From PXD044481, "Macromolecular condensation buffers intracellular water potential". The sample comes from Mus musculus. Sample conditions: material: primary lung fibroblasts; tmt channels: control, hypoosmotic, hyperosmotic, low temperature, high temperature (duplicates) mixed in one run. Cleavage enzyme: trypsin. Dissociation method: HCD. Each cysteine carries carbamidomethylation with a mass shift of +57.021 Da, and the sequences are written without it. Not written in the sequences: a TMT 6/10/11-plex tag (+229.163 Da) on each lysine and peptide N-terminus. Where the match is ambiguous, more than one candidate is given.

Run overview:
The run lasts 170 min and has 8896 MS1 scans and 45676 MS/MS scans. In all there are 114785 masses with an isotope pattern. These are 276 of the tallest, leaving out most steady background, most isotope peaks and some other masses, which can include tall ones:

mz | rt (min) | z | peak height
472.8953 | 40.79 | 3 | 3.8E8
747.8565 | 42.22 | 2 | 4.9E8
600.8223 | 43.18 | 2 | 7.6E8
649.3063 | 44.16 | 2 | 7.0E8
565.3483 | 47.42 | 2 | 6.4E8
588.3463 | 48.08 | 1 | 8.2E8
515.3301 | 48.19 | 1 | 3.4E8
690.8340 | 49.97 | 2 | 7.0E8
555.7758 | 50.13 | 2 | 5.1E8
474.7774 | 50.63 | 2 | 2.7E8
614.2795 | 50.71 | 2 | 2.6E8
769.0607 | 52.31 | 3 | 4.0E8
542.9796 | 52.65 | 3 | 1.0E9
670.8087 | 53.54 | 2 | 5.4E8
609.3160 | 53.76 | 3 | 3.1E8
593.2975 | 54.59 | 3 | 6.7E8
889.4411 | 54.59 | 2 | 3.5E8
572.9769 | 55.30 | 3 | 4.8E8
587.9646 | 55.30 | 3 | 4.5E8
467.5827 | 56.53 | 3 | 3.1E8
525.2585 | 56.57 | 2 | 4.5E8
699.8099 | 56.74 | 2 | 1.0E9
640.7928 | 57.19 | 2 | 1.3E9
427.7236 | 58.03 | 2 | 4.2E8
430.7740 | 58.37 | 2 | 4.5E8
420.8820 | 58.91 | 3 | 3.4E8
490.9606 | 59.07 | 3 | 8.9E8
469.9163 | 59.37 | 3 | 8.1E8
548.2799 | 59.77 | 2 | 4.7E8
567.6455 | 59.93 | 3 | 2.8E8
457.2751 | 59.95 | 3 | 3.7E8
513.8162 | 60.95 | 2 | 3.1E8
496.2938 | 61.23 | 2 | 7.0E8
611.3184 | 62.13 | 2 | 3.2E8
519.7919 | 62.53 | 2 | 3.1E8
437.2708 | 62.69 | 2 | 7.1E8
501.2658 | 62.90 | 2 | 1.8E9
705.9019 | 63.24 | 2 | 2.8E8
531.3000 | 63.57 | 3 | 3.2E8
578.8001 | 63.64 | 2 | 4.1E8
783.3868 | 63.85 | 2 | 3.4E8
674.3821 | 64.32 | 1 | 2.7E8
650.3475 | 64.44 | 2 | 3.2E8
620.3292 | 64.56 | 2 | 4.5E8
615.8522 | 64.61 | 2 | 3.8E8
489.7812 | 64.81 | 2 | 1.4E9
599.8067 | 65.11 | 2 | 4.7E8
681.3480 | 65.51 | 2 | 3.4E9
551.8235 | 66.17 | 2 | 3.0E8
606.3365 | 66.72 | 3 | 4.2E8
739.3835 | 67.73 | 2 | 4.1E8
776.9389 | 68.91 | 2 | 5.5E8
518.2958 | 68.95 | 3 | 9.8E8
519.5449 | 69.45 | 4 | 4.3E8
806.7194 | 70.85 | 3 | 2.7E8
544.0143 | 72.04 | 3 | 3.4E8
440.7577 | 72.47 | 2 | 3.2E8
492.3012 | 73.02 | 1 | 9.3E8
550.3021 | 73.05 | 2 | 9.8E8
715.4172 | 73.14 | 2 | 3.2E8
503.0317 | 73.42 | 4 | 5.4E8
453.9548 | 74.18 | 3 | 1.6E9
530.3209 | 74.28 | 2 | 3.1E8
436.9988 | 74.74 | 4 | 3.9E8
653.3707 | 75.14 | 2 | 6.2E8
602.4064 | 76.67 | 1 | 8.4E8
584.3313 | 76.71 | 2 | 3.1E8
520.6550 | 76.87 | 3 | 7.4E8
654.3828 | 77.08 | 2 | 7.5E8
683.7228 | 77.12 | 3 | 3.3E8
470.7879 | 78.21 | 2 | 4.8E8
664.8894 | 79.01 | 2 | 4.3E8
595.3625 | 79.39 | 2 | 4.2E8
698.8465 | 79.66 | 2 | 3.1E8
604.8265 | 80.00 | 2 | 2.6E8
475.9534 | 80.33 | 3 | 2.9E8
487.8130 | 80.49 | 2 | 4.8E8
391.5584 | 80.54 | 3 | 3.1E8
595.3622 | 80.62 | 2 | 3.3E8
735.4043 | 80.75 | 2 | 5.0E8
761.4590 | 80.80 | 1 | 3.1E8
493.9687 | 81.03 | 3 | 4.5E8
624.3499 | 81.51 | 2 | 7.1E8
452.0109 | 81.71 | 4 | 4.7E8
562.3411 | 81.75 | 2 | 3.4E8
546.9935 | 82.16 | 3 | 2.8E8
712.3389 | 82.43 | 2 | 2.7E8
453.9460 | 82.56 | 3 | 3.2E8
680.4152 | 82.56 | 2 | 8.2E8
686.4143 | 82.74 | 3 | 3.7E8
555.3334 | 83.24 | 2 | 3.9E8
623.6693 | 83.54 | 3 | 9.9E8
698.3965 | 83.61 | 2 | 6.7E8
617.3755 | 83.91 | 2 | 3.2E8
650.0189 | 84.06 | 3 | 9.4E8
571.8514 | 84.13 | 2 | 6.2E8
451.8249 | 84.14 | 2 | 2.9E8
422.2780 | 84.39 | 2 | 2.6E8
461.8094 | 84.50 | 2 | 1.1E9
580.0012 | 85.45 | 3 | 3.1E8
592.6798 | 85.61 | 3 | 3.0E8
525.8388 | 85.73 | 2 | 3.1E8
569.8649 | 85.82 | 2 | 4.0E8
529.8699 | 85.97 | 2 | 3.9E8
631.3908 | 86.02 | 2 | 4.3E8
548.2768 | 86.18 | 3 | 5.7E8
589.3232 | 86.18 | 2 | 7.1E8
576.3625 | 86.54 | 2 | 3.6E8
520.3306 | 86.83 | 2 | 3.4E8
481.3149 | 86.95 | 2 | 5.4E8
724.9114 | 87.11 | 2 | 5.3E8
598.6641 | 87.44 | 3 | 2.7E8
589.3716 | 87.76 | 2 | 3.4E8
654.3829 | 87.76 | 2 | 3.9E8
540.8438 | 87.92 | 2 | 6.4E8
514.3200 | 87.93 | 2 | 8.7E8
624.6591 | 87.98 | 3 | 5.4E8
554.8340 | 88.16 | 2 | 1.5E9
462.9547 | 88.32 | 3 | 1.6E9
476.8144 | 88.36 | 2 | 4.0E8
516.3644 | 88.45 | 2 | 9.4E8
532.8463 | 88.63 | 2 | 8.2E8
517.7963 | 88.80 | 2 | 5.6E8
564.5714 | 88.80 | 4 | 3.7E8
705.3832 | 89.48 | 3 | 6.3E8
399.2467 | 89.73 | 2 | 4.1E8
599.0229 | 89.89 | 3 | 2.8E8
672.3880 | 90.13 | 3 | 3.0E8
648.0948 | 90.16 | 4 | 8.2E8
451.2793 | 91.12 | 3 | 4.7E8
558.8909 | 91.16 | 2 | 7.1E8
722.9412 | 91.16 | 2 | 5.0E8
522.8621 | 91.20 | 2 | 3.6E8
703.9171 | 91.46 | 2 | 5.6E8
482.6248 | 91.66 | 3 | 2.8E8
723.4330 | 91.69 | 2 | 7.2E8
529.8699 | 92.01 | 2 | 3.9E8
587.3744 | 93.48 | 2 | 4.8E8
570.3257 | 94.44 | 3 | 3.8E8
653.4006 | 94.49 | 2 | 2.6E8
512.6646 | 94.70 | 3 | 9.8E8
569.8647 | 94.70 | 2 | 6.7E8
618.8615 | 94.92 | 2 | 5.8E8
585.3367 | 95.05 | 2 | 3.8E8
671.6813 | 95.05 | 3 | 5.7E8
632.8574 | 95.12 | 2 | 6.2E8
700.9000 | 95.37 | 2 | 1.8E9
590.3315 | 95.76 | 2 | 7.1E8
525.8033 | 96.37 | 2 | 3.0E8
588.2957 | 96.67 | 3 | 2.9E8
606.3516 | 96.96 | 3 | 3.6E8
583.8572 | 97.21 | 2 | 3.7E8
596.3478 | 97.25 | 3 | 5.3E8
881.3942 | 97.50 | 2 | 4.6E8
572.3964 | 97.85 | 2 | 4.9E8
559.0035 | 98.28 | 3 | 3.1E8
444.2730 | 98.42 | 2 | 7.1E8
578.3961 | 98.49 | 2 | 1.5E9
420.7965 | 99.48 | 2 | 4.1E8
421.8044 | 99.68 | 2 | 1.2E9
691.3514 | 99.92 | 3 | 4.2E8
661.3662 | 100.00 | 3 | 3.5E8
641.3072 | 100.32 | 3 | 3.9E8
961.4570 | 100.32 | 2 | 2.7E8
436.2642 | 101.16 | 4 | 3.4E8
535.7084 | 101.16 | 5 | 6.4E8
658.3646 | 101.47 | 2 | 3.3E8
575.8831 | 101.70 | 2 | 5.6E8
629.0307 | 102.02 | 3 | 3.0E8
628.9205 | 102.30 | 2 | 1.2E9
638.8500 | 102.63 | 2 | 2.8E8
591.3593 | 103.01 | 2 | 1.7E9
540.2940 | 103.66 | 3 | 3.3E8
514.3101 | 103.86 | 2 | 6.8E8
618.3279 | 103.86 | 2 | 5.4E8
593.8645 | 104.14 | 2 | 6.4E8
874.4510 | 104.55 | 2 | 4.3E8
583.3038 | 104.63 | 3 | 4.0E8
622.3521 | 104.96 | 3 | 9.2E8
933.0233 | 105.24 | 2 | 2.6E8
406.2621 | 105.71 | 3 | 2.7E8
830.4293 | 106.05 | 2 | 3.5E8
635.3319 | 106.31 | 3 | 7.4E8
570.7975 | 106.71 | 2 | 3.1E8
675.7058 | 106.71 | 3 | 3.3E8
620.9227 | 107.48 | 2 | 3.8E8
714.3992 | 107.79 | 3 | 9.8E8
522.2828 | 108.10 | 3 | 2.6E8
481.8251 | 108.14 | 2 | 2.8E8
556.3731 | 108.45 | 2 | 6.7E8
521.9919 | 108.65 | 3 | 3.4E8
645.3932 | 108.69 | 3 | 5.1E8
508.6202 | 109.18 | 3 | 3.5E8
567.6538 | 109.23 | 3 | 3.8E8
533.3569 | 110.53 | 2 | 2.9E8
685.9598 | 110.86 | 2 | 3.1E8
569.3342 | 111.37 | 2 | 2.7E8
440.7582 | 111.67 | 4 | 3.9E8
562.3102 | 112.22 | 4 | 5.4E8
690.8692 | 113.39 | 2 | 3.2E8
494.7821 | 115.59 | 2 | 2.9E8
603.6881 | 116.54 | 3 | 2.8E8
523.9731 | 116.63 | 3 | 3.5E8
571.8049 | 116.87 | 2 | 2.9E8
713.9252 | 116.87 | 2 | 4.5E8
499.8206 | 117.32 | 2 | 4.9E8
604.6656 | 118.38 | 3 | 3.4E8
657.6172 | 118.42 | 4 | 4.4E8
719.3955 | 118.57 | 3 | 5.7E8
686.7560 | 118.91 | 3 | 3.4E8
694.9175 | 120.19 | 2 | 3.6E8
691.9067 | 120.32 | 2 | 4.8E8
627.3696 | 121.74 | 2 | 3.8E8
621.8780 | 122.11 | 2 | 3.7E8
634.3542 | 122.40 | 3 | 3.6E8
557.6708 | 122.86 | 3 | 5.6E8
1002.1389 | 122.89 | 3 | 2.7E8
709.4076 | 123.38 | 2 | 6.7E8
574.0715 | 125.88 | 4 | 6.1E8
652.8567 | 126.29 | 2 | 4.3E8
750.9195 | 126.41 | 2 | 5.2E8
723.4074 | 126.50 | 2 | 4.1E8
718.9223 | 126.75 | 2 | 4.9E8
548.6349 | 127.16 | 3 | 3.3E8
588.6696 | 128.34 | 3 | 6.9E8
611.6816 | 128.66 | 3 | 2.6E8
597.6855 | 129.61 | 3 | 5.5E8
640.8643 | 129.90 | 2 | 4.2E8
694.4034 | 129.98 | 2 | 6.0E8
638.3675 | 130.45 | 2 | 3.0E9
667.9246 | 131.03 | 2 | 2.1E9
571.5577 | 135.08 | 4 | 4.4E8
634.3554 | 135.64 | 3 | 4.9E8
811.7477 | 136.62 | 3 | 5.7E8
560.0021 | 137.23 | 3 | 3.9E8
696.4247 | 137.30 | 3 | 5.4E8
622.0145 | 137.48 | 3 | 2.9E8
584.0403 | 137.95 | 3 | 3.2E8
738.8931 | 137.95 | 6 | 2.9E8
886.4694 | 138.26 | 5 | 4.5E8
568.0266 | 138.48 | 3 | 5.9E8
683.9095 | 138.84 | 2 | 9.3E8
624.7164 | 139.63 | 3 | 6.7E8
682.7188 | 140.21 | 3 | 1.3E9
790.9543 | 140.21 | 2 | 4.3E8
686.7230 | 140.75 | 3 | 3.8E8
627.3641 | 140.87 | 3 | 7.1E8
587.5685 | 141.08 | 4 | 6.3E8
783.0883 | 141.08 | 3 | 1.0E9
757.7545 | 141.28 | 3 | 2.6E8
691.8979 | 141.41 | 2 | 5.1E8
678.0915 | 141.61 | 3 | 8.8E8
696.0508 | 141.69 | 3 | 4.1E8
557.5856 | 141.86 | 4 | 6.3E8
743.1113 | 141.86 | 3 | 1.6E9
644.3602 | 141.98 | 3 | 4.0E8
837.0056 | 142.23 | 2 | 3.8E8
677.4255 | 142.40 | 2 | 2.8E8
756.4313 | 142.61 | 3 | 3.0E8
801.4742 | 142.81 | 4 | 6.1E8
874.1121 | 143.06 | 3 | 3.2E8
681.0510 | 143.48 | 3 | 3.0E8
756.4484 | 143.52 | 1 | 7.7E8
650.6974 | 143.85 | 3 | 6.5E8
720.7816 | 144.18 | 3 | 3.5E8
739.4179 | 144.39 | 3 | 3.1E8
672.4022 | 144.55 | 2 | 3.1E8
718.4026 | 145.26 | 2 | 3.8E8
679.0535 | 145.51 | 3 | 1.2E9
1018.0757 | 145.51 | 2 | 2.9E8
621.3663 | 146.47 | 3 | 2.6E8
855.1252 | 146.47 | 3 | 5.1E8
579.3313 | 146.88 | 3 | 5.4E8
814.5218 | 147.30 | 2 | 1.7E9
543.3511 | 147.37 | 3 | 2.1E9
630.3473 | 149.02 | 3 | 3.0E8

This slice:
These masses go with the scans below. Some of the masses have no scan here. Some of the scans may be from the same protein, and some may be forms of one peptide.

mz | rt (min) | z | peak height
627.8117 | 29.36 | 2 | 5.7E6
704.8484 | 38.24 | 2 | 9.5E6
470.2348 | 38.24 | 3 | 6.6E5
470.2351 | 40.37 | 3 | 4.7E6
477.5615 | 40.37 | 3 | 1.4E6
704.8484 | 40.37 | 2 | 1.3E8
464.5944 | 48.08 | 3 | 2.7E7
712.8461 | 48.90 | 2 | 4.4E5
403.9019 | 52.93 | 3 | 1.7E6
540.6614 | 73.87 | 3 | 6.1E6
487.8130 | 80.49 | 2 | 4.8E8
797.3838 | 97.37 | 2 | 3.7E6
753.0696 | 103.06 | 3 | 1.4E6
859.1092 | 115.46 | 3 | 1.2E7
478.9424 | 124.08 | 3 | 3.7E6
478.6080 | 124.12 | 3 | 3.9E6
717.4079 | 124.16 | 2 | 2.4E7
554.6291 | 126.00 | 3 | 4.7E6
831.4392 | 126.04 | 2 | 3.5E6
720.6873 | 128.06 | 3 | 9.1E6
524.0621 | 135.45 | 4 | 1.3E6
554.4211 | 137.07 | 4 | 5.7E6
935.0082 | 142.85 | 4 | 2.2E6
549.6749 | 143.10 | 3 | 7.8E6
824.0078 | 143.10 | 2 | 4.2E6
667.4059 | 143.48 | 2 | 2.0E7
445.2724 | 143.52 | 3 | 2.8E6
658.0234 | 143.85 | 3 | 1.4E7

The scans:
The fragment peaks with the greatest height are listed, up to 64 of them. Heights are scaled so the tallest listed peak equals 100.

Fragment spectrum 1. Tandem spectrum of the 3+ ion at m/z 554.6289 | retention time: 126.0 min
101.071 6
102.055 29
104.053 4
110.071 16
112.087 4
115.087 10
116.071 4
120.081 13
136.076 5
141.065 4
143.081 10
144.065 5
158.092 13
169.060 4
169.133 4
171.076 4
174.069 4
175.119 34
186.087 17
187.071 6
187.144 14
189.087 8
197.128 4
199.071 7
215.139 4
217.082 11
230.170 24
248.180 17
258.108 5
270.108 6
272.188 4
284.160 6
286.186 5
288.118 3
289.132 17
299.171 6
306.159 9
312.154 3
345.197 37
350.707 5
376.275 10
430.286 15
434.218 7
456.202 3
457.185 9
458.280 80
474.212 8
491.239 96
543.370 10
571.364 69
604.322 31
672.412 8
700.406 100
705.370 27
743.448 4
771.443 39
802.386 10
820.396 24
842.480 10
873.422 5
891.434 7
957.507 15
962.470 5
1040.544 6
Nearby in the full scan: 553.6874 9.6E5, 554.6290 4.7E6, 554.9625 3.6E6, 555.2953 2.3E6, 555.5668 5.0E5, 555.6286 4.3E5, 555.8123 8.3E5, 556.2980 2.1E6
Peaks accounted for: {"175.12": "y1", "306.16": "y2", "434.22": "y3", "491.24": "y4", "604.32": "y5", "705.37": "y6", "820.40": "y7", "891.43": "y8", "962.47": "y9", "345.20": "b1", "458.28": "b2", "571.36": "b3", "700.41": "b4", "771.44": "b5", "842.48": "b6", "957.51": "b7", "158.09": "y1-NH3", "289.13": "y2-NH3", "474.21": "y4-NH3", "802.39": "y7-H2O", "873.42": "y8-H2O", "1040.54": "b8-H2O", "430.29": "a2", "543.37": "a3", "672.41": "a4", "743.45": "a5", "115.09": "int AA-CO", "143.08": "int AA", "186.09": "int GQ", "187.07": "int AD", "187.14": "int TI-CO", "189.09": "int DT-CO", "197.13": "int TI-H2O", "199.07": "int DT-H2O", "215.14": "int TI", "217.08": "int DT", "258.11": "int AAD", "270.11": "int ADT-H2O", "288.12": "int ADT", "299.17": "int IGQ", "101.07": "imm(Q)", "102.06": "imm(E)", "104.05": "imm(M)", "112.09": "imm(R-NH3)", "230.17": "intact tag"}
Candidates, best first:
- DLIEAADTIGQMR (99%)
Protein: Conserved oligomeric Golgi complex subunit 1 (Cog1, Q9Z160)

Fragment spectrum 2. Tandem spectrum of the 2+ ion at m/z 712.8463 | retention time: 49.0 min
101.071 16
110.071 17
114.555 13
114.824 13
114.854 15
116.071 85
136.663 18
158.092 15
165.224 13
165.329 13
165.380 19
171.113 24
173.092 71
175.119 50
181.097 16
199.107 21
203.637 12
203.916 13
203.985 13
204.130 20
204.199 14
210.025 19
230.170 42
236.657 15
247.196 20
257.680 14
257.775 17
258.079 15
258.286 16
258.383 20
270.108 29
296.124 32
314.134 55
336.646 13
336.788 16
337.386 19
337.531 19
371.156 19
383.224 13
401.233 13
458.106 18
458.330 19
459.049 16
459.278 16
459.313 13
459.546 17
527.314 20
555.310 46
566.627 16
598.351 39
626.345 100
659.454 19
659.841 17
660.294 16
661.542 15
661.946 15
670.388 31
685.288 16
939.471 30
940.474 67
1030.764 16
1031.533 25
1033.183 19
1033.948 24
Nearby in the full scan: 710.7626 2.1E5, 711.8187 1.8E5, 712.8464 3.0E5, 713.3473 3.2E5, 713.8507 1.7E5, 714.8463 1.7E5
Peaks accounted for: {"116.07": "y1", "173.09": "y2", "383.22": "b1", "555.31": "b3", "626.35": "b4", "939.47": "b7", "270.11": "y3-H2O", "371.16": "y4-H2O", "527.31": "a3", "598.35": "a4", "296.12": "int PTD-H2O", "314.13": "int PTD", "110.07": "imm(H)", "230.17": "intact tag"}
Candidates, best first:
- H(ox)TAAPTDPTDGP (90%)
Protein: Proteolipid protein 2 (Plp2, Q9R1Q7)

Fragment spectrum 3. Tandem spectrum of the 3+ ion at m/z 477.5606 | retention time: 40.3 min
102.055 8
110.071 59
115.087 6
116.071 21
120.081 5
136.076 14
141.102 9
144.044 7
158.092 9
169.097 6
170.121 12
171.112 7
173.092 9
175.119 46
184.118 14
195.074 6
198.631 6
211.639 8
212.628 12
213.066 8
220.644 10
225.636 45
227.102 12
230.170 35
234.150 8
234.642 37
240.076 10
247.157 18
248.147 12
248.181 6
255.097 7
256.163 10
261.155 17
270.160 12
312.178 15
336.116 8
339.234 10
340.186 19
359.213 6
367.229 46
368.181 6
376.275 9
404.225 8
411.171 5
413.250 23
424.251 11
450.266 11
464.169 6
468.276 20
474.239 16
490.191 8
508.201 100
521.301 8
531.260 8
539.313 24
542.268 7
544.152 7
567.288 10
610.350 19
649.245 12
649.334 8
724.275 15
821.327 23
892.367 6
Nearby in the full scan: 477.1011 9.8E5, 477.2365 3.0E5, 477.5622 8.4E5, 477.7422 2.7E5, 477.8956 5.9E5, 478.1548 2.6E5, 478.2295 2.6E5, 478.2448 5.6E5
Peaks accounted for: {"116.07": "y1", "173.09": "y2", "508.20": "y5", "724.28": "y7", "821.33": "y8", "892.37": "y9", "367.23": "b1", "184.12": "b1++", "468.28": "b2", "234.64": "b2++", "539.31": "b3", "270.16": "b3++", "610.35": "b4", "490.19": "y5-H2O", "450.27": "b2-H2O", "225.64": "b2-H2O++", "521.30": "b3-H2O", "261.16": "b3-H2O++", "339.23": "a1", "141.10": "int AP-CO", "169.10": "int AP", "336.12": "int PTD(na)", "649.25": "int PTDPTD(na)", "110.07": "imm(H)", "230.17": "intact tag"}
Candidates, best first:
- HTAAPTDPTDGP plus a sodium ion in place of a proton (+21.982 Da), site not determined (90%)
Protein: Proteolipid protein 2 (Plp2, Q9R1Q7)

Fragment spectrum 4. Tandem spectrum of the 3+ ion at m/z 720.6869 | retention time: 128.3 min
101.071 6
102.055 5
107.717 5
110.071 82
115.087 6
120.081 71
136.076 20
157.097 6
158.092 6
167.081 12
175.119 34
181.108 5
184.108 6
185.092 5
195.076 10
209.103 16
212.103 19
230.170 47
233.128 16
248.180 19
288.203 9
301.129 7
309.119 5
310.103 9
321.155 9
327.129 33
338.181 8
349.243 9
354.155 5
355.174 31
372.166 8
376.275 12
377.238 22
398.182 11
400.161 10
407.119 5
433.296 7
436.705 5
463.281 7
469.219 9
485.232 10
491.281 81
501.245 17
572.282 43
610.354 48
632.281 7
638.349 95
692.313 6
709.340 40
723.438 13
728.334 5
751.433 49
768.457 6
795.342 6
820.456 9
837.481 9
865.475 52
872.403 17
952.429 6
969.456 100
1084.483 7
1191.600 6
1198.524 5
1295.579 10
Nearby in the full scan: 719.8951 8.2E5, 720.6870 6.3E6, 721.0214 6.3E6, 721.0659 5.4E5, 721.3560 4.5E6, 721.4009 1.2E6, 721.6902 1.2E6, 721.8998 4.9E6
Peaks accounted for: {"175.12": "y1", "338.18": "y2", "501.25": "y3", "572.28": "y4", "709.34": "y5", "355.17": "y5++", "872.40": "y6", "436.71": "y6++", "969.46": "y7", "485.23": "y7++", "1084.48": "y8", "1198.52": "y9", "1295.58": "y10", "377.24": "b1", "491.28": "b2", "638.35": "b3", "751.43": "b4", "865.48": "b5", "1191.60": "b8", "158.09": "y1-NH3", "321.16": "y2-NH3", "692.31": "y5-NH3", "952.43": "y7-NH3", "349.24": "a1", "463.28": "a2", "610.35": "a3", "723.44": "a4", "837.48": "a5", "181.11": "int HA-CO", "184.11": "int NP-CO", "209.10": "int HA", "212.10": "int NP", "301.13": "int YH", "327.13": "int PND", "372.17": "int YHA", "398.18": "int PYH", "469.22": "int PYHA", "632.28": "int PYHAY", "795.34": "int PYHAYY", "110.07": "imm(H)", "120.08": "imm(F)", "136.08": "imm(Y)", "230.17": "intact tag"}
Candidates, best first:
- FNFLNPNDPYHAYYR (99%)
Protein: Splicing factor 3A subunit 1 (Sf3a1, Q8K4Z5)

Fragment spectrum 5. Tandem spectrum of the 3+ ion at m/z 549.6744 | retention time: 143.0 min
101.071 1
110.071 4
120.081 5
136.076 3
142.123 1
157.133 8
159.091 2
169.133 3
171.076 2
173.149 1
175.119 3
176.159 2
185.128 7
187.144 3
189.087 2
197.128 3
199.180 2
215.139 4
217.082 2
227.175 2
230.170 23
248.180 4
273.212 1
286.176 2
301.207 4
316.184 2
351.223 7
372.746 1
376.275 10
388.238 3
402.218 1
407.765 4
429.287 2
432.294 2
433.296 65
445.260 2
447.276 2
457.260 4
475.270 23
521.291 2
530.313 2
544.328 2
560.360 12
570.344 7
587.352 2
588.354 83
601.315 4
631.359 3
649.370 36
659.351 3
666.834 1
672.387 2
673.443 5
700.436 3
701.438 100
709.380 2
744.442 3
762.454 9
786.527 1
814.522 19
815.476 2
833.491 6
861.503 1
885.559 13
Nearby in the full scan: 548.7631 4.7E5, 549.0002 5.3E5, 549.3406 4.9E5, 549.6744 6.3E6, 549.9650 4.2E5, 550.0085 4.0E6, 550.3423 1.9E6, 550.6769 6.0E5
Peaks accounted for: {"376.28": "y1", "433.30": "y2", "649.37": "y4", "762.45": "y5", "833.49": "y6", "301.21": "b1", "388.24": "b2", "475.27": "b3", "588.35": "b4", "701.44": "b5", "814.52": "b6", "885.56": "b7", "530.31": "y3-H2O", "631.36": "y4-H2O", "316.18": "y4-H2O++", "744.44": "y5-H2O", "815.48": "y6-H2O", "457.26": "b3-H2O", "570.34": "b4-H2O", "273.21": "a1", "447.28": "a3", "560.36": "a4", "673.44": "a5", "786.53": "a6", "157.13": "int IA-CO", "185.13": "int IA", "187.14": "int LT-CO", "189.09": "int TD-CO", "197.13": "int LT-H2O", "199.18": "int II-CO", "215.14": "int LT", "217.08": "int TD", "227.18": "int II", "286.18": "int ALT", "230.17": "intact tag"}
Candidates, best first:
- ASSIIIALTDGK (99%)
Protein: Anthrax toxin receptor 2 (Antxr2, Q6DFX2)

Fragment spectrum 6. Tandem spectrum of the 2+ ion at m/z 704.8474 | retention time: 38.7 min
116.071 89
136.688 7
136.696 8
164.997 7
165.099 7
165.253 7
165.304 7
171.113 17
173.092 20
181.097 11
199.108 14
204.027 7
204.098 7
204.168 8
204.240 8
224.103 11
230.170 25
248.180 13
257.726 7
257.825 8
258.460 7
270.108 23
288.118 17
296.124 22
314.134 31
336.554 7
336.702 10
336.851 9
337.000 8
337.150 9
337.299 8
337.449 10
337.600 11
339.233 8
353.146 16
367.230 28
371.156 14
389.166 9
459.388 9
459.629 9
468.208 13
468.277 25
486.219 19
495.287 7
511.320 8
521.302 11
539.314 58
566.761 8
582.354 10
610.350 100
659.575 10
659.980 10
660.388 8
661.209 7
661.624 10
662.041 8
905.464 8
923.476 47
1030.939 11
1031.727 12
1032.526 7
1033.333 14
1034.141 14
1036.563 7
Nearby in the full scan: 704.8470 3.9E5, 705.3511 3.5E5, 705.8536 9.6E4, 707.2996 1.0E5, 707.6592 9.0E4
Relative to scan 2, the neutral mass is about 16.00 Da lighter. Recurring here: scan 2's y1 and y2. Shifted by that mass: scan 2's b1 to 367.23, b3 to 539.31, b4 to 610.35, b7 to 923.48.
Peaks accounted for: {"116.07": "y1", "173.09": "y2", "288.12": "y3", "389.17": "y4", "486.22": "y5", "367.23": "b1", "468.28": "b2", "539.31": "b3", "610.35": "b4", "923.48": "b7", "270.11": "y3-H2O", "371.16": "y4-H2O", "468.21": "y5-H2O", "521.30": "b3-H2O", "905.46": "b7-H2O", "339.23": "a1", "511.32": "a3", "582.35": "a4", "171.11": "int PT-CO", "181.10": "int PT-H2O", "199.11": "int PT", "296.12": "int PTD-H2O", "314.13": "int PTD", "230.17": "intact tag"}
Candidates, best first:
- HTAAPTDPTDGP (99%)
Protein: Proteolipid protein 2 (Plp2, Q9R1Q7)

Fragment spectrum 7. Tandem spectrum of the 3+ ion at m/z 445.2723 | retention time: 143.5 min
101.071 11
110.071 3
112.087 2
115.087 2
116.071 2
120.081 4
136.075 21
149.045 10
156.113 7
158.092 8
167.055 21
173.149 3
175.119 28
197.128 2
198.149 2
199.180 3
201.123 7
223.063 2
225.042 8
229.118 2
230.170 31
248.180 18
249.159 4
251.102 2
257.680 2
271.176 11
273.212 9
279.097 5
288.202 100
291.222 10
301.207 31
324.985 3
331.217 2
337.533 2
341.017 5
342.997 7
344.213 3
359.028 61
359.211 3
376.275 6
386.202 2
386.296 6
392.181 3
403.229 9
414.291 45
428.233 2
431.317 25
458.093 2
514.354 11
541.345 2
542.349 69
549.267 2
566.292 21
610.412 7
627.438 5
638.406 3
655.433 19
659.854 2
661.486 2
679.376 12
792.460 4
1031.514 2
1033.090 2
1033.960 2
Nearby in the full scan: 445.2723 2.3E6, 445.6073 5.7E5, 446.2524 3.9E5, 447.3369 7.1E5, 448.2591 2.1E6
Peaks accounted for: {"175.12": "y1", "288.20": "y2", "403.23": "y3", "566.29": "y4", "679.38": "y5", "792.46": "y6", "301.21": "b1", "414.29": "b2", "542.35": "b3", "655.43": "b4", "158.09": "y1-NH3", "271.18": "y2-NH3", "386.20": "y3-NH3", "549.27": "y4-NH3", "638.41": "b4-NH3", "273.21": "a1", "386.30": "a2", "514.35": "a3", "627.44": "a4", "201.12": "int DL-CO", "229.12": "int DL", "251.10": "int YD-CO", "279.10": "int YD", "392.18": "int LYD", "101.07": "imm(Q)", "112.09": "imm(R-NH3)", "136.08": "imm(Y)", "230.17": "intact tag"}
Candidates, best first:
- ALQLLYDLR (99%)
Protein: Conserved oligomeric Golgi complex subunit 1 (Cog1, Q9Z160)

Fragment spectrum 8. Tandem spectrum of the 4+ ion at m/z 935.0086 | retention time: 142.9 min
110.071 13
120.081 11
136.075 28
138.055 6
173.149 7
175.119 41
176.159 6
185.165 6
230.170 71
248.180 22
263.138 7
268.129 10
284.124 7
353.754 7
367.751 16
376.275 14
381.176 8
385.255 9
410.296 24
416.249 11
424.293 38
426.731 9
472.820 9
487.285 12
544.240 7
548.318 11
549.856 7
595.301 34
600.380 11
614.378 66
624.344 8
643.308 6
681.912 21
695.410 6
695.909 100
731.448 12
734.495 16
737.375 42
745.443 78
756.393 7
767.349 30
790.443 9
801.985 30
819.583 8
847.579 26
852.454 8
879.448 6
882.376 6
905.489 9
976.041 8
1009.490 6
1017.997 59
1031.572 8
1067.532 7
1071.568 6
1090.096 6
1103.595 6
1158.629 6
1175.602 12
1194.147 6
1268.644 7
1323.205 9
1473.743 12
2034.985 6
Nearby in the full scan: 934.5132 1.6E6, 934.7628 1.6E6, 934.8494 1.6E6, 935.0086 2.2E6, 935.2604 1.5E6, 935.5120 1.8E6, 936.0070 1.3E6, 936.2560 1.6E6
Peaks accounted for: {"175.12": "y1", "595.30": "y4", "767.35": "y6", "882.38": "y7", "1473.74": "y10", "737.38": "y10++", "2034.99": "y15", "1018.00": "y15++", "1067.53": "y16++", "734.50": "b2", "367.75": "b2++", "847.58": "b3", "424.29": "b3++", "472.82": "b4++", "549.86": "b6++", "614.38": "b7++", "695.91": "b8++", "745.44": "b9++", "801.99": "b10++", "1009.49": "y15-NH3++", "819.58": "a3", "263.14": "int YV", "284.12": "int PGE", "381.18": "int PPGE", "544.24": "int PPGEY", "643.31": "int PPGEYV", "879.45": "int PHKDGD", "110.07": "imm(H)", "120.08": "imm(F)", "136.08": "imm(Y)", "230.17": "intact tag"}
Candidates, best first:
- FKLPPGEYVLVPSTFEPHKDGDFCIR isolated at M+1 (99%)
Protein: Calpain-2 catalytic subunit (Capn2, O08529)

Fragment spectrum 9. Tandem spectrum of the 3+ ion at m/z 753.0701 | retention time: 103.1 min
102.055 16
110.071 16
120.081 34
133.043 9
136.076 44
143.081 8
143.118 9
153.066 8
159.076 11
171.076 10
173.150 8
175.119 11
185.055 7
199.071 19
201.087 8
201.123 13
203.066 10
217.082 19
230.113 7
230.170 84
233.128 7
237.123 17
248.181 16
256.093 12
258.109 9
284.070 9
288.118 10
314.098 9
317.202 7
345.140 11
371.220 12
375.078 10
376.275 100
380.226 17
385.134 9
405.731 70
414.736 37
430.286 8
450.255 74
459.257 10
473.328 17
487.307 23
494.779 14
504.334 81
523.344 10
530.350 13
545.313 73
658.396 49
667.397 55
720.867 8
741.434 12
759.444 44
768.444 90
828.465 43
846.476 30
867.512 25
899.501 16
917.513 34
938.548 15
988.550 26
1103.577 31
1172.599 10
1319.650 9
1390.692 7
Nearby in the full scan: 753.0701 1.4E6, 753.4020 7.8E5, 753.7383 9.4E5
Peaks accounted for: {"376.28": "y1", "504.33": "y2", "667.40": "y3", "768.44": "y4", "867.51": "y5", "938.55": "y6", "317.20": "b1", "430.29": "b2", "545.31": "b3", "658.40": "b4", "759.44": "b5", "846.48": "b6", "917.51": "b7", "988.55": "b8", "1103.58": "b9", "1319.65": "b11", "1390.69": "b12", "487.31": "y2-NH3", "741.43": "b5-H2O", "828.47": "b6-H2O", "899.50": "b7-H2O", "1172.60": "b10-H2O", "143.08": "int AA", "159.08": "int SA", "185.06": "int DS-H2O", "199.07": "int SE-H2O", "201.09": "int EA", "201.12": "int VT", "203.07": "int DS", "217.08": "int SE", "230.11": "int SAA", "258.11": "int AAD", "288.12": "int SEA", "345.14": "int SAAD", "102.06": "imm(E)", "136.08": "imm(Y)", "230.17": "intact tag"}
Candidates, best first:
- SIDITSAADSEAVTYQK (99%)
Protein: Calpain-2 catalytic subunit (Capn2, O08529)

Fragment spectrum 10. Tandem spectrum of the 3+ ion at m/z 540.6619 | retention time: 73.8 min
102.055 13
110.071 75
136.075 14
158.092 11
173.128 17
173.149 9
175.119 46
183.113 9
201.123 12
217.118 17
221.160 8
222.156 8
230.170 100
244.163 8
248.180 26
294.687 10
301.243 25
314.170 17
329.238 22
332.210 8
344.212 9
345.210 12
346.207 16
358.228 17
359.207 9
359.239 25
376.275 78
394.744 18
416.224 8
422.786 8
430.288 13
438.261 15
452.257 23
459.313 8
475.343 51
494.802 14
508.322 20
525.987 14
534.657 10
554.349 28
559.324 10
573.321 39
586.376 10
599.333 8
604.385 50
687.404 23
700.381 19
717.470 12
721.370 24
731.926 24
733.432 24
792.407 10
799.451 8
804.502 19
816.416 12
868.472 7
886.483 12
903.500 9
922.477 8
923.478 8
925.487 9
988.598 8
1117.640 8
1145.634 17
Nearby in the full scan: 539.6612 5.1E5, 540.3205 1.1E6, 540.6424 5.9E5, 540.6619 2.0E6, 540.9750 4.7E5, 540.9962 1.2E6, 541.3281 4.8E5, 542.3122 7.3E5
Peaks accounted for: {"376.28": "y1", "475.34": "y2", "604.39": "y3", "717.47": "y4", "359.24": "y4++", "804.50": "y5", "244.16": "b2++", "359.21": "b4++", "903.50": "b6", "452.26": "b6++", "1145.63": "b8", "573.32": "b8++", "586.38": "y3-H2O", "599.33": "b3-NH3", "700.38": "b4-NH3", "799.45": "b5-NH3", "886.48": "b6-NH3", "1117.64": "a8", "534.66": "parent-H2O+++", "102.06": "imm(E)", "230.17": "intact tag"}
Candidates, best first:
- TRETVSIEVK (99%)
Protein: Methyl-CpG-binding protein 2 (Mecp2, Q9Z2D6)

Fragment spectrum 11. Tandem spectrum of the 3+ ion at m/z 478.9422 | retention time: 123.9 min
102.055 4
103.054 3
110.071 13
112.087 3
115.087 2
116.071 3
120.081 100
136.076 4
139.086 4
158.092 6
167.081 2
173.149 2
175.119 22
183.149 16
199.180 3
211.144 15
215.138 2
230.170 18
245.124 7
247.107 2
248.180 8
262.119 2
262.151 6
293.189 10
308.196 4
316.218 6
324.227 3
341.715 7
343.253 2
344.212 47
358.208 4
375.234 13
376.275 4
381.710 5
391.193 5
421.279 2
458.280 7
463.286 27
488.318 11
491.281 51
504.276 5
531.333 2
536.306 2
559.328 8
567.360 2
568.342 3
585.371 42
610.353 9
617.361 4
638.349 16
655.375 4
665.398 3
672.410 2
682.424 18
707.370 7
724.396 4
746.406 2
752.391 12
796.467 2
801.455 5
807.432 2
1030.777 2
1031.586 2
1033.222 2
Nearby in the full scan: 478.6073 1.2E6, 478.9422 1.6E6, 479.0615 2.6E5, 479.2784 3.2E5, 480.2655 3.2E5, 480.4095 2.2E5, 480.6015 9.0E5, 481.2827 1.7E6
Peaks accounted for: {"175.12": "y1", "262.15": "y2", "375.23": "y3", "488.32": "y4", "585.37": "y5", "293.19": "y5++", "682.42": "y6", "341.72": "y6++", "796.47": "y7", "344.21": "b1", "491.28": "b2", "638.35": "b3", "752.39": "b4", "158.09": "y1-NH3", "245.12": "y2-NH3", "358.21": "y3-NH3", "567.36": "y5-H2O", "568.34": "y5-NH3", "665.40": "y6-NH3", "316.22": "a1", "463.29": "a2", "610.35": "a3", "724.40": "a4", "183.15": "int PI-CO", "211.14": "int PI", "262.12": "int FN", "308.20": "int PPI", "324.23": "int PII", "421.28": "int PPII", "112.09": "imm(R-NH3)", "120.08": "imm(F)", "230.17": "intact tag"}
Candidates, best first:
- NFFNPPIISR isolated at M+1 (99%)
Protein: Coagulation factor V (F5, O88783)

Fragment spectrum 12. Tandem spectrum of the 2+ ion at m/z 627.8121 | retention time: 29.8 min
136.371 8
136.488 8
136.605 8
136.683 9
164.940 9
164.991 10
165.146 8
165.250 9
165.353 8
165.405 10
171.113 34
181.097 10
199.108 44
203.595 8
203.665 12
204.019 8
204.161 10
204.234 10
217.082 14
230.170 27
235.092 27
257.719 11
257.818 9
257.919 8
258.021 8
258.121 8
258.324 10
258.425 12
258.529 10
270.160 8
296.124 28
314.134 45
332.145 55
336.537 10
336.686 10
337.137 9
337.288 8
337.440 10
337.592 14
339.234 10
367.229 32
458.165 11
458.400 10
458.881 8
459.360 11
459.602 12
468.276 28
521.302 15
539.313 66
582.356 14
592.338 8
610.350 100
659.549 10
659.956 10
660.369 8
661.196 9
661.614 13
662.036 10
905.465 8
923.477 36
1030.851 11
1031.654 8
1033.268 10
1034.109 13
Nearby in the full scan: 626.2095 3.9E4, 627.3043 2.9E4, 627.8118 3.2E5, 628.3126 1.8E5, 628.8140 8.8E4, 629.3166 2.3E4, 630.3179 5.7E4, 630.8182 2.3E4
Against scan 6, this peptide measures about 154.07 Da lighter. Shared peaks include scan 6's b1, b2, b3, b4 and b7. Shifted by that mass: scan 6's y4 to 235.09 (y2 here), y5 to 332.15 (y3 here).
Peaks accounted for: {"235.09": "y2", "332.15": "y3", "367.23": "b1", "468.28": "b2", "539.31": "b3", "610.35": "b4", "923.48": "b7", "217.08": "y2-H2O", "314.13": "y3-H2O", "521.30": "b3-H2O", "592.34": "b4-H2O", "905.47": "b7-H2O", "339.23": "a1", "582.36": "a4", "171.11": "int PT-CO", "181.10": "int PT-H2O", "199.11": "int PT", "230.17": "intact tag"}
Candidates, best first:
- HTAAPTDPTD (99%)
Protein: Proteolipid protein 2 (Plp2, Q9R1Q7)

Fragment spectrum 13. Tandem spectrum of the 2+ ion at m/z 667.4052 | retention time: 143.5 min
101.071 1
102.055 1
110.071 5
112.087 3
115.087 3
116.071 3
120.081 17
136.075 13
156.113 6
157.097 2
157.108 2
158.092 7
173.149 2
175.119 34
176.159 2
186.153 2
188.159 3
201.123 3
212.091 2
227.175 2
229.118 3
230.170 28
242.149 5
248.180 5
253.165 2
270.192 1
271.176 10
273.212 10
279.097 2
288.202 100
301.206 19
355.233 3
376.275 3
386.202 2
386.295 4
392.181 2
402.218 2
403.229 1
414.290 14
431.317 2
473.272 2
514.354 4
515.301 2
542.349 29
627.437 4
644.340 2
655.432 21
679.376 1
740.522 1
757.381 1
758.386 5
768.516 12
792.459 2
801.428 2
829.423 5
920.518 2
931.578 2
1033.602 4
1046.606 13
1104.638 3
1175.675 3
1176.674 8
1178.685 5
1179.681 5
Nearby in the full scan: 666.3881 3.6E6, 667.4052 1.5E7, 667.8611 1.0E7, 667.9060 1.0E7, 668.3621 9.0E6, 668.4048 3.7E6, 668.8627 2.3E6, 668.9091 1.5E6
The same neutral mass as scan 7, at another charge and at about the same time. Recurring here: scan 7's b2, b3, b4, y1, y2, y3, y5 and y6.
Peaks accounted for: {"175.12": "y1", "288.20": "y2", "403.23": "y3", "679.38": "y5", "792.46": "y6", "920.52": "y7", "1033.60": "y8", "301.21": "b1", "414.29": "b2", "542.35": "b3", "655.43": "b4", "768.52": "b5", "931.58": "b6", "1046.61": "b7", "157.11": "y1-H2O", "158.09": "y1-NH3", "270.19": "y2-H2O", "271.18": "y2-NH3", "386.20": "y3-NH3", "273.21": "a1", "386.30": "a2", "514.35": "a3", "627.44": "a4", "740.52": "a5", "201.12": "int DL-CO", "227.18": "int LL", "229.12": "int DL", "242.15": "int LQ", "279.10": "int YD", "355.23": "int LQL", "392.18": "int LYD", "101.07": "imm(Q)", "112.09": "imm(R-NH3)", "136.08": "imm(Y)", "230.17": "intact tag"}
Candidates, best first:
- ALQLLYDLR (99%)
Protein: Conserved oligomeric Golgi complex subunit 1 (Cog1, Q9Z160)

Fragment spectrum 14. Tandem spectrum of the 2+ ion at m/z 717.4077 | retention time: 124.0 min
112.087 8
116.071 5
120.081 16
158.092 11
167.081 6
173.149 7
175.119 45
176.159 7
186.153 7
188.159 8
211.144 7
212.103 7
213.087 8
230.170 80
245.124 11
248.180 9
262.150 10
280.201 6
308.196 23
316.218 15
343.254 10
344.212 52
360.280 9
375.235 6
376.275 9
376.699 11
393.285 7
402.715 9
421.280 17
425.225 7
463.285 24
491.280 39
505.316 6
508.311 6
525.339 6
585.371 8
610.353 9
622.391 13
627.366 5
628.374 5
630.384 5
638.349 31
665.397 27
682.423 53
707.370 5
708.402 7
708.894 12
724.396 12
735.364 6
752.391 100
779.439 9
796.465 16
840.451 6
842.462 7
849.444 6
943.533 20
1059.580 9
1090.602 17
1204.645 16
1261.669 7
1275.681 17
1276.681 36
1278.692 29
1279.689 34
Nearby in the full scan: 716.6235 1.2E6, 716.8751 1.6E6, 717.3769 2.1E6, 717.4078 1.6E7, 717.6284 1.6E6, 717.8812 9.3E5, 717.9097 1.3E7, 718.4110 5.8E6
Peaks accounted for: {"175.12": "y1", "262.15": "y2", "375.24": "y3", "585.37": "y5", "682.42": "y6", "796.47": "y7", "943.53": "y8", "1090.60": "y9", "344.21": "b1", "491.28": "b2", "638.35": "b3", "752.39": "b4", "849.44": "b5", "1059.58": "b7", "158.09": "y1-NH3", "245.12": "y2-NH3", "665.40": "y6-NH3", "779.44": "y7-NH3", "735.36": "b4-NH3", "316.22": "a1", "463.29": "a2", "610.35": "a3", "724.40": "a4", "708.40": "parent-H2O++", "708.89": "parent-NH3++", "211.14": "int PI", "212.10": "int NP", "308.20": "int PPI", "421.28": "int PPII", "508.31": "int PPIIS", "112.09": "imm(R-NH3)", "120.08": "imm(F)", "230.17": "intact tag"}
Candidates, best first:
- NFFNPPIISR (99%)
Protein: Coagulation factor V (F5, O88783)

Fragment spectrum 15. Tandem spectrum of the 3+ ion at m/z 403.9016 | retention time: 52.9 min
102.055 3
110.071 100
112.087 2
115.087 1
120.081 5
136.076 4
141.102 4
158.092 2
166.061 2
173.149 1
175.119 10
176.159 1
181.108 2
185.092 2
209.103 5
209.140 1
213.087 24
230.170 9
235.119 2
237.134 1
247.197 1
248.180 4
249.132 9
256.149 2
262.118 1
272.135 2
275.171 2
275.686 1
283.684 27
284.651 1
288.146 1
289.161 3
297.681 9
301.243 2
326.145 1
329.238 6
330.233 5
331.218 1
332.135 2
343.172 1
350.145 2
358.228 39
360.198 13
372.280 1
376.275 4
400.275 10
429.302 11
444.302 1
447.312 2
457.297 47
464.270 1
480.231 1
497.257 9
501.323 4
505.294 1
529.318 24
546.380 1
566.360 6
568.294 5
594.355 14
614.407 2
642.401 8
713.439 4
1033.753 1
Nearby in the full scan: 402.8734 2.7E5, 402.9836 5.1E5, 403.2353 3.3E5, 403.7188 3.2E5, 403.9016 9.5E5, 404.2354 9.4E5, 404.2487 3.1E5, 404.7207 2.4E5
Peaks accounted for: {"175.12": "y1", "289.16": "y2", "360.20": "y3", "497.26": "y4", "249.13": "y4++", "568.29": "y5", "284.65": "y5++", "329.24": "b1", "400.28": "b2", "529.32": "b3", "642.40": "b4", "713.44": "b5", "158.09": "y1-NH3", "272.14": "y2-NH3", "343.17": "y3-NH3", "480.23": "y4-NH3", "301.24": "a1", "372.28": "a2", "501.32": "a3", "614.41": "a4", "181.11": "int AH-CO", "209.10": "int AH", "102.06": "imm(E)", "110.07": "imm(H)", "112.09": "imm(R-NH3)", "230.17": "intact tag"}
Candidates, best first:
- VAELAHANR (99%)
Protein: Coiled-coil domain-containing protein 102A (Ccdc102a, Q3TMW1)

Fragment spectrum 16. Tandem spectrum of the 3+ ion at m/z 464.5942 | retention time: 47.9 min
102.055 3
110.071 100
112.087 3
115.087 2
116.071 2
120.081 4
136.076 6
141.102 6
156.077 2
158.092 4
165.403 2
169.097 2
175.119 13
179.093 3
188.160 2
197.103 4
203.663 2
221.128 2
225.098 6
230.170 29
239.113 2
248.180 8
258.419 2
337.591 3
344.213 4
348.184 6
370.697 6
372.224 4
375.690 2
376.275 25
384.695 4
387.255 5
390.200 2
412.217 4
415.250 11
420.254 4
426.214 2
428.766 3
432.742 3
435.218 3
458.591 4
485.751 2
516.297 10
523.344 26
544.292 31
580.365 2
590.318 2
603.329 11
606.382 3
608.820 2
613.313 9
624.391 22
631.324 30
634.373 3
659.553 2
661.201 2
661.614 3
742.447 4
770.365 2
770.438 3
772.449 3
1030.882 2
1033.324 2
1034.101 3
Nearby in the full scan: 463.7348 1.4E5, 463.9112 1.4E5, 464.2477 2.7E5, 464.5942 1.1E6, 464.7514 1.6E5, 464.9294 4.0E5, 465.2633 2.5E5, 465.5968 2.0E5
Peaks accounted for: {"376.28": "y1", "523.34": "y2", "624.39": "y3", "344.21": "b2", "415.25": "b3", "544.29": "b4", "631.32": "b5", "384.70": "b6++", "435.22": "b7++", "606.38": "y3-H2O", "372.22": "y4-H2O++", "613.31": "b5-H2O", "375.69": "b6-H2O++", "426.21": "b7-H2O++", "387.26": "a3", "516.30": "a4", "603.33": "a5", "458.59": "parent-H2O+++", "197.10": "int SH-CO", "225.10": "int SH", "239.11": "int HT", "102.06": "imm(E)", "110.07": "imm(H)", "120.08": "imm(F)", "230.17": "intact tag"}
Candidates, best first:
- GGAESHTFK (99%)
Protein: Cysteine-rich protein 1 (Crip1, P63254)

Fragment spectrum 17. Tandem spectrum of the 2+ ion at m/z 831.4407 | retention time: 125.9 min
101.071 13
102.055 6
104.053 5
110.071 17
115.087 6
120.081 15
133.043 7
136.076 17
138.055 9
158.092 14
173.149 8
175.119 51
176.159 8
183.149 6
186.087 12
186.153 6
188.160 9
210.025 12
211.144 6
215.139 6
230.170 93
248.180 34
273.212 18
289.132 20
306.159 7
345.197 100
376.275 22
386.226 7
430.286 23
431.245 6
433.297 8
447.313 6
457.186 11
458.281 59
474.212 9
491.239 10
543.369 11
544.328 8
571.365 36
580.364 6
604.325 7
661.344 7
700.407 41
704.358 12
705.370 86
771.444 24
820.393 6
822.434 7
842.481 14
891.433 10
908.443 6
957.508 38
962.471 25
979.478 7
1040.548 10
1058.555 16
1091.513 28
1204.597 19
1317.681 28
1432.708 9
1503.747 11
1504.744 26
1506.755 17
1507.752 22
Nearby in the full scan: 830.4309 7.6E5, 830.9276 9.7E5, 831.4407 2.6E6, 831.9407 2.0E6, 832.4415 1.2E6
Same neutral mass as scan 1, in a different charge state and at about the same time. Recurring here: scan 1's y1, y2, y4, y5, y6, y7, y8 and y9.
Peaks accounted for: {"175.12": "y1", "306.16": "y2", "491.24": "y4", "604.33": "y5", "705.37": "y6", "820.39": "y7", "891.43": "y8", "962.47": "y9", "1091.51": "y10", "1204.60": "y11", "1317.68": "y12", "345.20": "b1", "458.28": "b2", "571.37": "b3", "700.41": "b4", "771.44": "b5", "842.48": "b6", "957.51": "b7", "1058.56": "b8", "158.09": "y1-NH3", "289.13": "y2-NH3", "474.21": "y4-NH3", "1040.55": "b8-H2O", "430.29": "a2", "543.37": "a3", "822.43": "parent-H2O++", "186.09": "int GQ", "215.14": "int TI", "101.07": "imm(Q)", "102.06": "imm(E)", "104.05": "imm(M)", "230.17": "intact tag"}
Candidates, best first:
- DLIEAADTIGQMR (99%)
Protein: Conserved oligomeric Golgi complex subunit 1 (Cog1, Q9Z160)

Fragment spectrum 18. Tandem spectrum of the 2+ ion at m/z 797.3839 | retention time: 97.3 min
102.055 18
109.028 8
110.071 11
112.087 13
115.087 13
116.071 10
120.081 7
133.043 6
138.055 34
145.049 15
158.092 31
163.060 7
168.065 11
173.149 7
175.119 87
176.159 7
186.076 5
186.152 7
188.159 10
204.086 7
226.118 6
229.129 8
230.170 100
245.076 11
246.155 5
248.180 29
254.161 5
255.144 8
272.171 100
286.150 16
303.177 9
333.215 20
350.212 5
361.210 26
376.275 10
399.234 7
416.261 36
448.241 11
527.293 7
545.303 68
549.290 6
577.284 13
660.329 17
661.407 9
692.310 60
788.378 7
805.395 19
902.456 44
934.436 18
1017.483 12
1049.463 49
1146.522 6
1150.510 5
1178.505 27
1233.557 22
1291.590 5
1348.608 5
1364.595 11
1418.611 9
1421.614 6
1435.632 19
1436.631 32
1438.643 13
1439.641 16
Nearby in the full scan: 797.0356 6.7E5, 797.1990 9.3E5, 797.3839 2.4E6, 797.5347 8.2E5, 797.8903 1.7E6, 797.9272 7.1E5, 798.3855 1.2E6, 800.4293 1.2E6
Peaks accounted for: {"175.12": "y1", "246.16": "y2", "303.18": "y3", "416.26": "y4", "545.30": "y5", "660.33": "y6", "902.46": "y8", "1017.48": "y9", "1146.52": "y10", "1233.56": "y11", "361.21": "b1", "448.24": "b2", "577.28": "b3", "692.31": "b4", "805.40": "b5", "934.44": "b6", "1049.46": "b7", "1178.51": "b8", "1291.59": "b9", "1348.61": "b10", "158.09": "y1-NH3", "229.13": "y2-NH3", "286.15": "y3-NH3", "399.23": "y4-NH3", "527.29": "y5-H2O", "333.22": "a1", "549.29": "a3", "1150.51": "a8", "788.38": "parent-H2O++", "245.08": "int ED", "102.06": "imm(E)", "112.09": "imm(R-NH3)", "230.17": "intact tag"}
Candidates, best first:
- MSEDLEDELGAR (99%)
Protein: Coiled-coil domain-containing protein 102A (Ccdc102a, Q3TMW1)

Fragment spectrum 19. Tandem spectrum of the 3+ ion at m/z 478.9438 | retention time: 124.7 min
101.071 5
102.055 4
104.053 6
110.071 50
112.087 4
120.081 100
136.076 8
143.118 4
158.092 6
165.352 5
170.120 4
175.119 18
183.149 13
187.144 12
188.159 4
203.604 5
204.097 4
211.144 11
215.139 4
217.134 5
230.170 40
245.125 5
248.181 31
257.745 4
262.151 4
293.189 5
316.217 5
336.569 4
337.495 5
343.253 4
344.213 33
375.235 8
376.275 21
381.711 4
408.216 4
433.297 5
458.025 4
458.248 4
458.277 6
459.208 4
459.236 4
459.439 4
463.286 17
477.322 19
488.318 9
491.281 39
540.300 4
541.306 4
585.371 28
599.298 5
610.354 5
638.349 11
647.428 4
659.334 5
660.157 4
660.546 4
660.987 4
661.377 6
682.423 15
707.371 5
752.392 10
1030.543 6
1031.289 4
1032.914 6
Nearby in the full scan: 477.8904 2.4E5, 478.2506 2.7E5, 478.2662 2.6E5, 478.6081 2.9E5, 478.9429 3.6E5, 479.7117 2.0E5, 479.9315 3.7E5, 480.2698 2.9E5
Peaks accounted for: {"175.12": "y1", "262.15": "y2", "375.24": "y3", "488.32": "y4", "585.37": "y5", "293.19": "y5++", "682.42": "y6", "344.21": "b1", "491.28": "b2", "638.35": "b3", "752.39": "b4", "158.09": "y1-NH3", "245.13": "y2-NH3", "316.22": "a1", "463.29": "a2", "610.35": "a3", "183.15": "int PI-CO", "211.14": "int PI", "112.09": "imm(R-NH3)", "120.08": "imm(F)", "230.17": "intact tag"}
Candidates, best first:
- NFFNPPIISR isolated at M+1 (99%)
Protein: Coagulation factor V (F5, O88783)

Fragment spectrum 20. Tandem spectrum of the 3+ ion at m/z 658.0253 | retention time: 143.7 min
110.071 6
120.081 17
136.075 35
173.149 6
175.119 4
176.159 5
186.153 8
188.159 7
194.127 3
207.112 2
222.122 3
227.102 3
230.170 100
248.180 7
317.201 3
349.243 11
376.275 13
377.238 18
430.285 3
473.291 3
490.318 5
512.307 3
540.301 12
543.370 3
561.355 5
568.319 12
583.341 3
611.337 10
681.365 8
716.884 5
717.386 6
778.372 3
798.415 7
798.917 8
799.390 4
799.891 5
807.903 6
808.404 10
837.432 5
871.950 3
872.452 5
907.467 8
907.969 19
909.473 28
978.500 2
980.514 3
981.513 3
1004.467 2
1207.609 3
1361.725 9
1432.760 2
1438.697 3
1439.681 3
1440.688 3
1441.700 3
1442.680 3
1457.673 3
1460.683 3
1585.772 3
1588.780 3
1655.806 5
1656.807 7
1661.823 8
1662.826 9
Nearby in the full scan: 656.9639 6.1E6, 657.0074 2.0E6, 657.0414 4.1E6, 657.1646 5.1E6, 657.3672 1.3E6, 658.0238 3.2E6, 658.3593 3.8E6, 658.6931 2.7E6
Peaks accounted for: none made
Candidates, best first: unknown

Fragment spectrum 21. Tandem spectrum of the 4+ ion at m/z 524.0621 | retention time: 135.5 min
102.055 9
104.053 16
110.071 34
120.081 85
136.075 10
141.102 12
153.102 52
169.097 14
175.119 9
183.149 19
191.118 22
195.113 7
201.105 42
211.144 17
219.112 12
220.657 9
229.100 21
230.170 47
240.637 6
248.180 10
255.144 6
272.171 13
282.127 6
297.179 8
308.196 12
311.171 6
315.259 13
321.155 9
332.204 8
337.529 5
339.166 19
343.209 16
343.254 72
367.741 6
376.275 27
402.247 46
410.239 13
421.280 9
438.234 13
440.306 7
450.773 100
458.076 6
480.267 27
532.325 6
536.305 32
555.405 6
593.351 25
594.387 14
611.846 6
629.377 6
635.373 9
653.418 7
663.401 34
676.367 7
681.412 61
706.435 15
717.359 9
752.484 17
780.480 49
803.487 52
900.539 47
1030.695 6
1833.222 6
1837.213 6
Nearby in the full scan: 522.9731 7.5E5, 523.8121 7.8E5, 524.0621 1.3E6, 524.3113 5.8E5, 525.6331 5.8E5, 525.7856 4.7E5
Peaks accounted for: {"175.12": "y1", "272.17": "y2", "343.21": "y3", "480.27": "y4", "240.64": "y4++", "593.35": "y5", "297.18": "y5++", "706.44": "y6", "803.49": "y7", "402.25": "y7++", "900.54": "y8", "450.77": "y8++", "343.25": "b1", "440.31": "b2", "681.41": "b5", "780.48": "b6", "255.14": "y2-NH3", "663.40": "b5-H2O", "315.26": "a1", "653.42": "a5", "752.48": "a6", "141.10": "int AP-CO", "169.10": "int AP", "183.15": "int PI-CO", "195.11": "int PP", "201.11": "int PM-CO", "211.14": "int PI", "229.10": "int PM", "308.20": "int PPI", "339.17": "int PPGS", "421.28": "int PPII", "438.23": "int PPGSV", "532.33": "int PIIHA", "629.38": "int PPIIHA", "104.05": "imm(M)", "110.07": "imm(H)", "230.17": "intact tag"}
Candidates, best first:
- LPPGSVIAPMPPIIHAPR isolated at M+1 (99%)
Protein: Splicing factor 3A subunit 1 (Sf3a1, Q8K4Z5)

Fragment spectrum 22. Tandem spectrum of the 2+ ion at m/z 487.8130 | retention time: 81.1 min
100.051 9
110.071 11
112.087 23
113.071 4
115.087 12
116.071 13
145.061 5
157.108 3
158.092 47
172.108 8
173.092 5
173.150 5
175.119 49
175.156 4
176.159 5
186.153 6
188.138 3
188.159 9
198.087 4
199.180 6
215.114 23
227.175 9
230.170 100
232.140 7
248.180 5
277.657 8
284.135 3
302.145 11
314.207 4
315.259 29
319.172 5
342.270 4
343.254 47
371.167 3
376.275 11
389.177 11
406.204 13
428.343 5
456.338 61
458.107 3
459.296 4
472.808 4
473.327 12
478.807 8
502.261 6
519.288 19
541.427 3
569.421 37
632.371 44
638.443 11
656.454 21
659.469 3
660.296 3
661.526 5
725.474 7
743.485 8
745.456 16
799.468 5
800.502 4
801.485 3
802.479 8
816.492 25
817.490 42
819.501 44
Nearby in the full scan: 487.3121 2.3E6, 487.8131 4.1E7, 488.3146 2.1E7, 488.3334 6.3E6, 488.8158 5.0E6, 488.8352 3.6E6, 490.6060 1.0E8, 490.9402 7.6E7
Peaks accounted for: {"175.12": "y1", "232.14": "y2", "319.17": "y3", "406.20": "y4", "519.29": "y5", "632.37": "y6", "343.25": "b1", "456.34": "b2", "569.42": "b3", "656.45": "b4", "743.49": "b5", "800.50": "b6", "157.11": "y1-H2O", "158.09": "y1-NH3", "215.11": "y2-NH3", "302.15": "y3-NH3", "389.18": "y4-NH3", "502.26": "y5-NH3", "638.44": "b4-H2O", "725.47": "b5-H2O", "315.26": "a1", "428.34": "a2", "541.43": "a3", "478.81": "parent-H2O++", "145.06": "int SG", "199.18": "int LL-CO", "227.18": "int LL", "314.21": "int LLS", "112.09": "imm(R-NH3)", "230.17": "intact tag"}
Candidates, best first:
- ILLSSGR (99%)
Protein: T-complex protein 1 subunit beta (Cct2, P80314)

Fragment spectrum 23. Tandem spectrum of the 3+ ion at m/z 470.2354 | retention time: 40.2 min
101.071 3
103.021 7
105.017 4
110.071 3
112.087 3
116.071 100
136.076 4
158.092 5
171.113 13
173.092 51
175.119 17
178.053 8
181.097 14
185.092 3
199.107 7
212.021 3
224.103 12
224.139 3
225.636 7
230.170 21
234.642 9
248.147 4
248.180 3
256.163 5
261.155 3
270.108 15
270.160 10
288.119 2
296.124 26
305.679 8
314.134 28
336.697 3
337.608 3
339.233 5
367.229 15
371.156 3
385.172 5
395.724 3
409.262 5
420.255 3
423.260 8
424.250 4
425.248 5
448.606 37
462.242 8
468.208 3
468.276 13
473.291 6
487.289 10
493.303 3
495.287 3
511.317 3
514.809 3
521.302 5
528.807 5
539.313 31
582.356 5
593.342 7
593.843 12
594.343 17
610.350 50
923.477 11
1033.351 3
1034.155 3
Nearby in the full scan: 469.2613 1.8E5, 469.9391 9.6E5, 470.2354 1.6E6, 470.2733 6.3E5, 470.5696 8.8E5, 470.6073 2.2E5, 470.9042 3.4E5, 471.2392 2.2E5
The same neutral mass as scan 6, in a different charge state, but 2 min later. Recurring here: scan 6's b1, b2, b3, b4, b7, y1, y2 and y3.
Peaks accounted for: {"116.07": "y1", "173.09": "y2", "288.12": "y3", "367.23": "b1", "468.28": "b2", "234.64": "b2++", "539.31": "b3", "270.16": "b3++", "610.35": "b4", "305.68": "b4++", "923.48": "b7", "462.24": "b7++", "270.11": "y3-H2O", "371.16": "y4-H2O", "468.21": "y5-H2O", "225.64": "b2-H2O++", "521.30": "b3-H2O", "261.16": "b3-H2O++", "395.72": "b6-H2O++", "339.23": "a1", "511.32": "a3", "582.36": "a4", "171.11": "int PT-CO", "181.10": "int PT-H2O", "199.11": "int PT", "296.12": "int PTD-H2O", "314.13": "int PTD", "385.17": "int APTD", "110.07": "imm(H)", "230.17": "intact tag"}
Candidates, best first:
- HTAAPTDPTDGP (99%)
Protein: Proteolipid protein 2 (Plp2, Q9R1Q7)

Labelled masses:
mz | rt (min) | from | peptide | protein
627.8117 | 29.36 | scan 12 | HTAAPTDPTD | Plp2
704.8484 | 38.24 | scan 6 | HTAAPTDPTDGP | Plp2
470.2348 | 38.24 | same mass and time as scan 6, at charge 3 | HTAAPTDPTDGP | Plp2
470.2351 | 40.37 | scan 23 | HTAAPTDPTDGP | Plp2
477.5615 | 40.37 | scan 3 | HTAAPTDPTDGP and a sodium ion in place of a proton (+21.982 Da), position not fixed by the fragments | Plp2
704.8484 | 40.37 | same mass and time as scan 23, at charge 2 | HTAAPTDPTDGP | Plp2
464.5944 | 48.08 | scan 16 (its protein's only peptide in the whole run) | GGAESHTFK | Crip1 (rests on one peptide)
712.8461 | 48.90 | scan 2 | H(ox)TAAPTDPTDGP | Plp2
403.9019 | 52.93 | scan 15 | VAELAHANR | Ccdc102a
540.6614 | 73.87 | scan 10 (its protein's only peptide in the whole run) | TRETVSIEVK | Mecp2 (rests on one peptide)
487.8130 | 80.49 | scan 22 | ILLSSGR | Cct2
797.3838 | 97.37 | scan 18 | MSEDLEDELGAR | Ccdc102a
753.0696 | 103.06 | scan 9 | SIDITSAADSEAVTYQK | Capn2
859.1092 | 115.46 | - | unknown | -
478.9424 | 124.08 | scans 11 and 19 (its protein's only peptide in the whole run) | NFFNPPIISR isolated at M+1 | F5 (rests on one peptide)
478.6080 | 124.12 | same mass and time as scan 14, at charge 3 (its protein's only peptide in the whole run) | NFFNPPIISR | F5 (rests on one peptide)
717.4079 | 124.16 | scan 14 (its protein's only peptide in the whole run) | NFFNPPIISR | F5 (rests on one peptide)
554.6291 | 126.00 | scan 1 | DLIEAADTIGQMR | Cog1
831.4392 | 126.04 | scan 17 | DLIEAADTIGQMR | Cog1
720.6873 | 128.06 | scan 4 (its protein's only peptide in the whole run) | FNFLNPNDPYHAYYR | Sf3a1 (rests on one peptide)
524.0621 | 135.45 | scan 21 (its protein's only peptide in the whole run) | LPPGSVIAPMPPIIHAPR isolated at M+1 | Sf3a1 (rests on one peptide)
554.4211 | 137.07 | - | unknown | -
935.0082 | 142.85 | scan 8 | FKLPPGEYVLVPSTFEPHKDGDFCIR isolated at M+1 | Capn2
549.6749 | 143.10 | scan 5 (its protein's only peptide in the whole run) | ASSIIIALTDGK | Antxr2 (rests on one peptide)
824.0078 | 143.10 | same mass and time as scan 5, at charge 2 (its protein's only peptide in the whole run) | ASSIIIALTDGK | Antxr2 (rests on one peptide)
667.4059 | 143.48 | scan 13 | ALQLLYDLR | Cog1
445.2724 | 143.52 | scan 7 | ALQLLYDLR | Cog1
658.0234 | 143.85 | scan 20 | unknown | -

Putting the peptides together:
- Scans 1, 7, 13 and 17: 2 peptides of Conserved oligomeric Golgi complex subunit 1 (Cog1, Q9Z160). These scans cover residues 58-70 and 804-812 of its 980 residues.
- Scans 2, 3, 6, 12 and 23: 2 peptides of Proteolipid protein 2 (Plp2, Q9R1Q7). These scans cover residues 141-152 of its 152 residues.
- Scans 4 and 21: 2 peptides of Splicing factor 3A subunit 1 (Sf3a1, Q8K4Z5). These scans cover residues 81-95 and 606-623 of its 791 residues.
- Scans 8 and 9: 2 peptides of Calpain-2 catalytic subunit (Capn2, O08529). These scans cover residues 241-257 and 475-500 of its 700 residues.
- Scans 15 and 18: 2 peptides of Coiled-coil domain-containing protein 102A (Ccdc102a, Q3TMW1). These scans cover residues 321-332 and 435-443 of its 549 residues.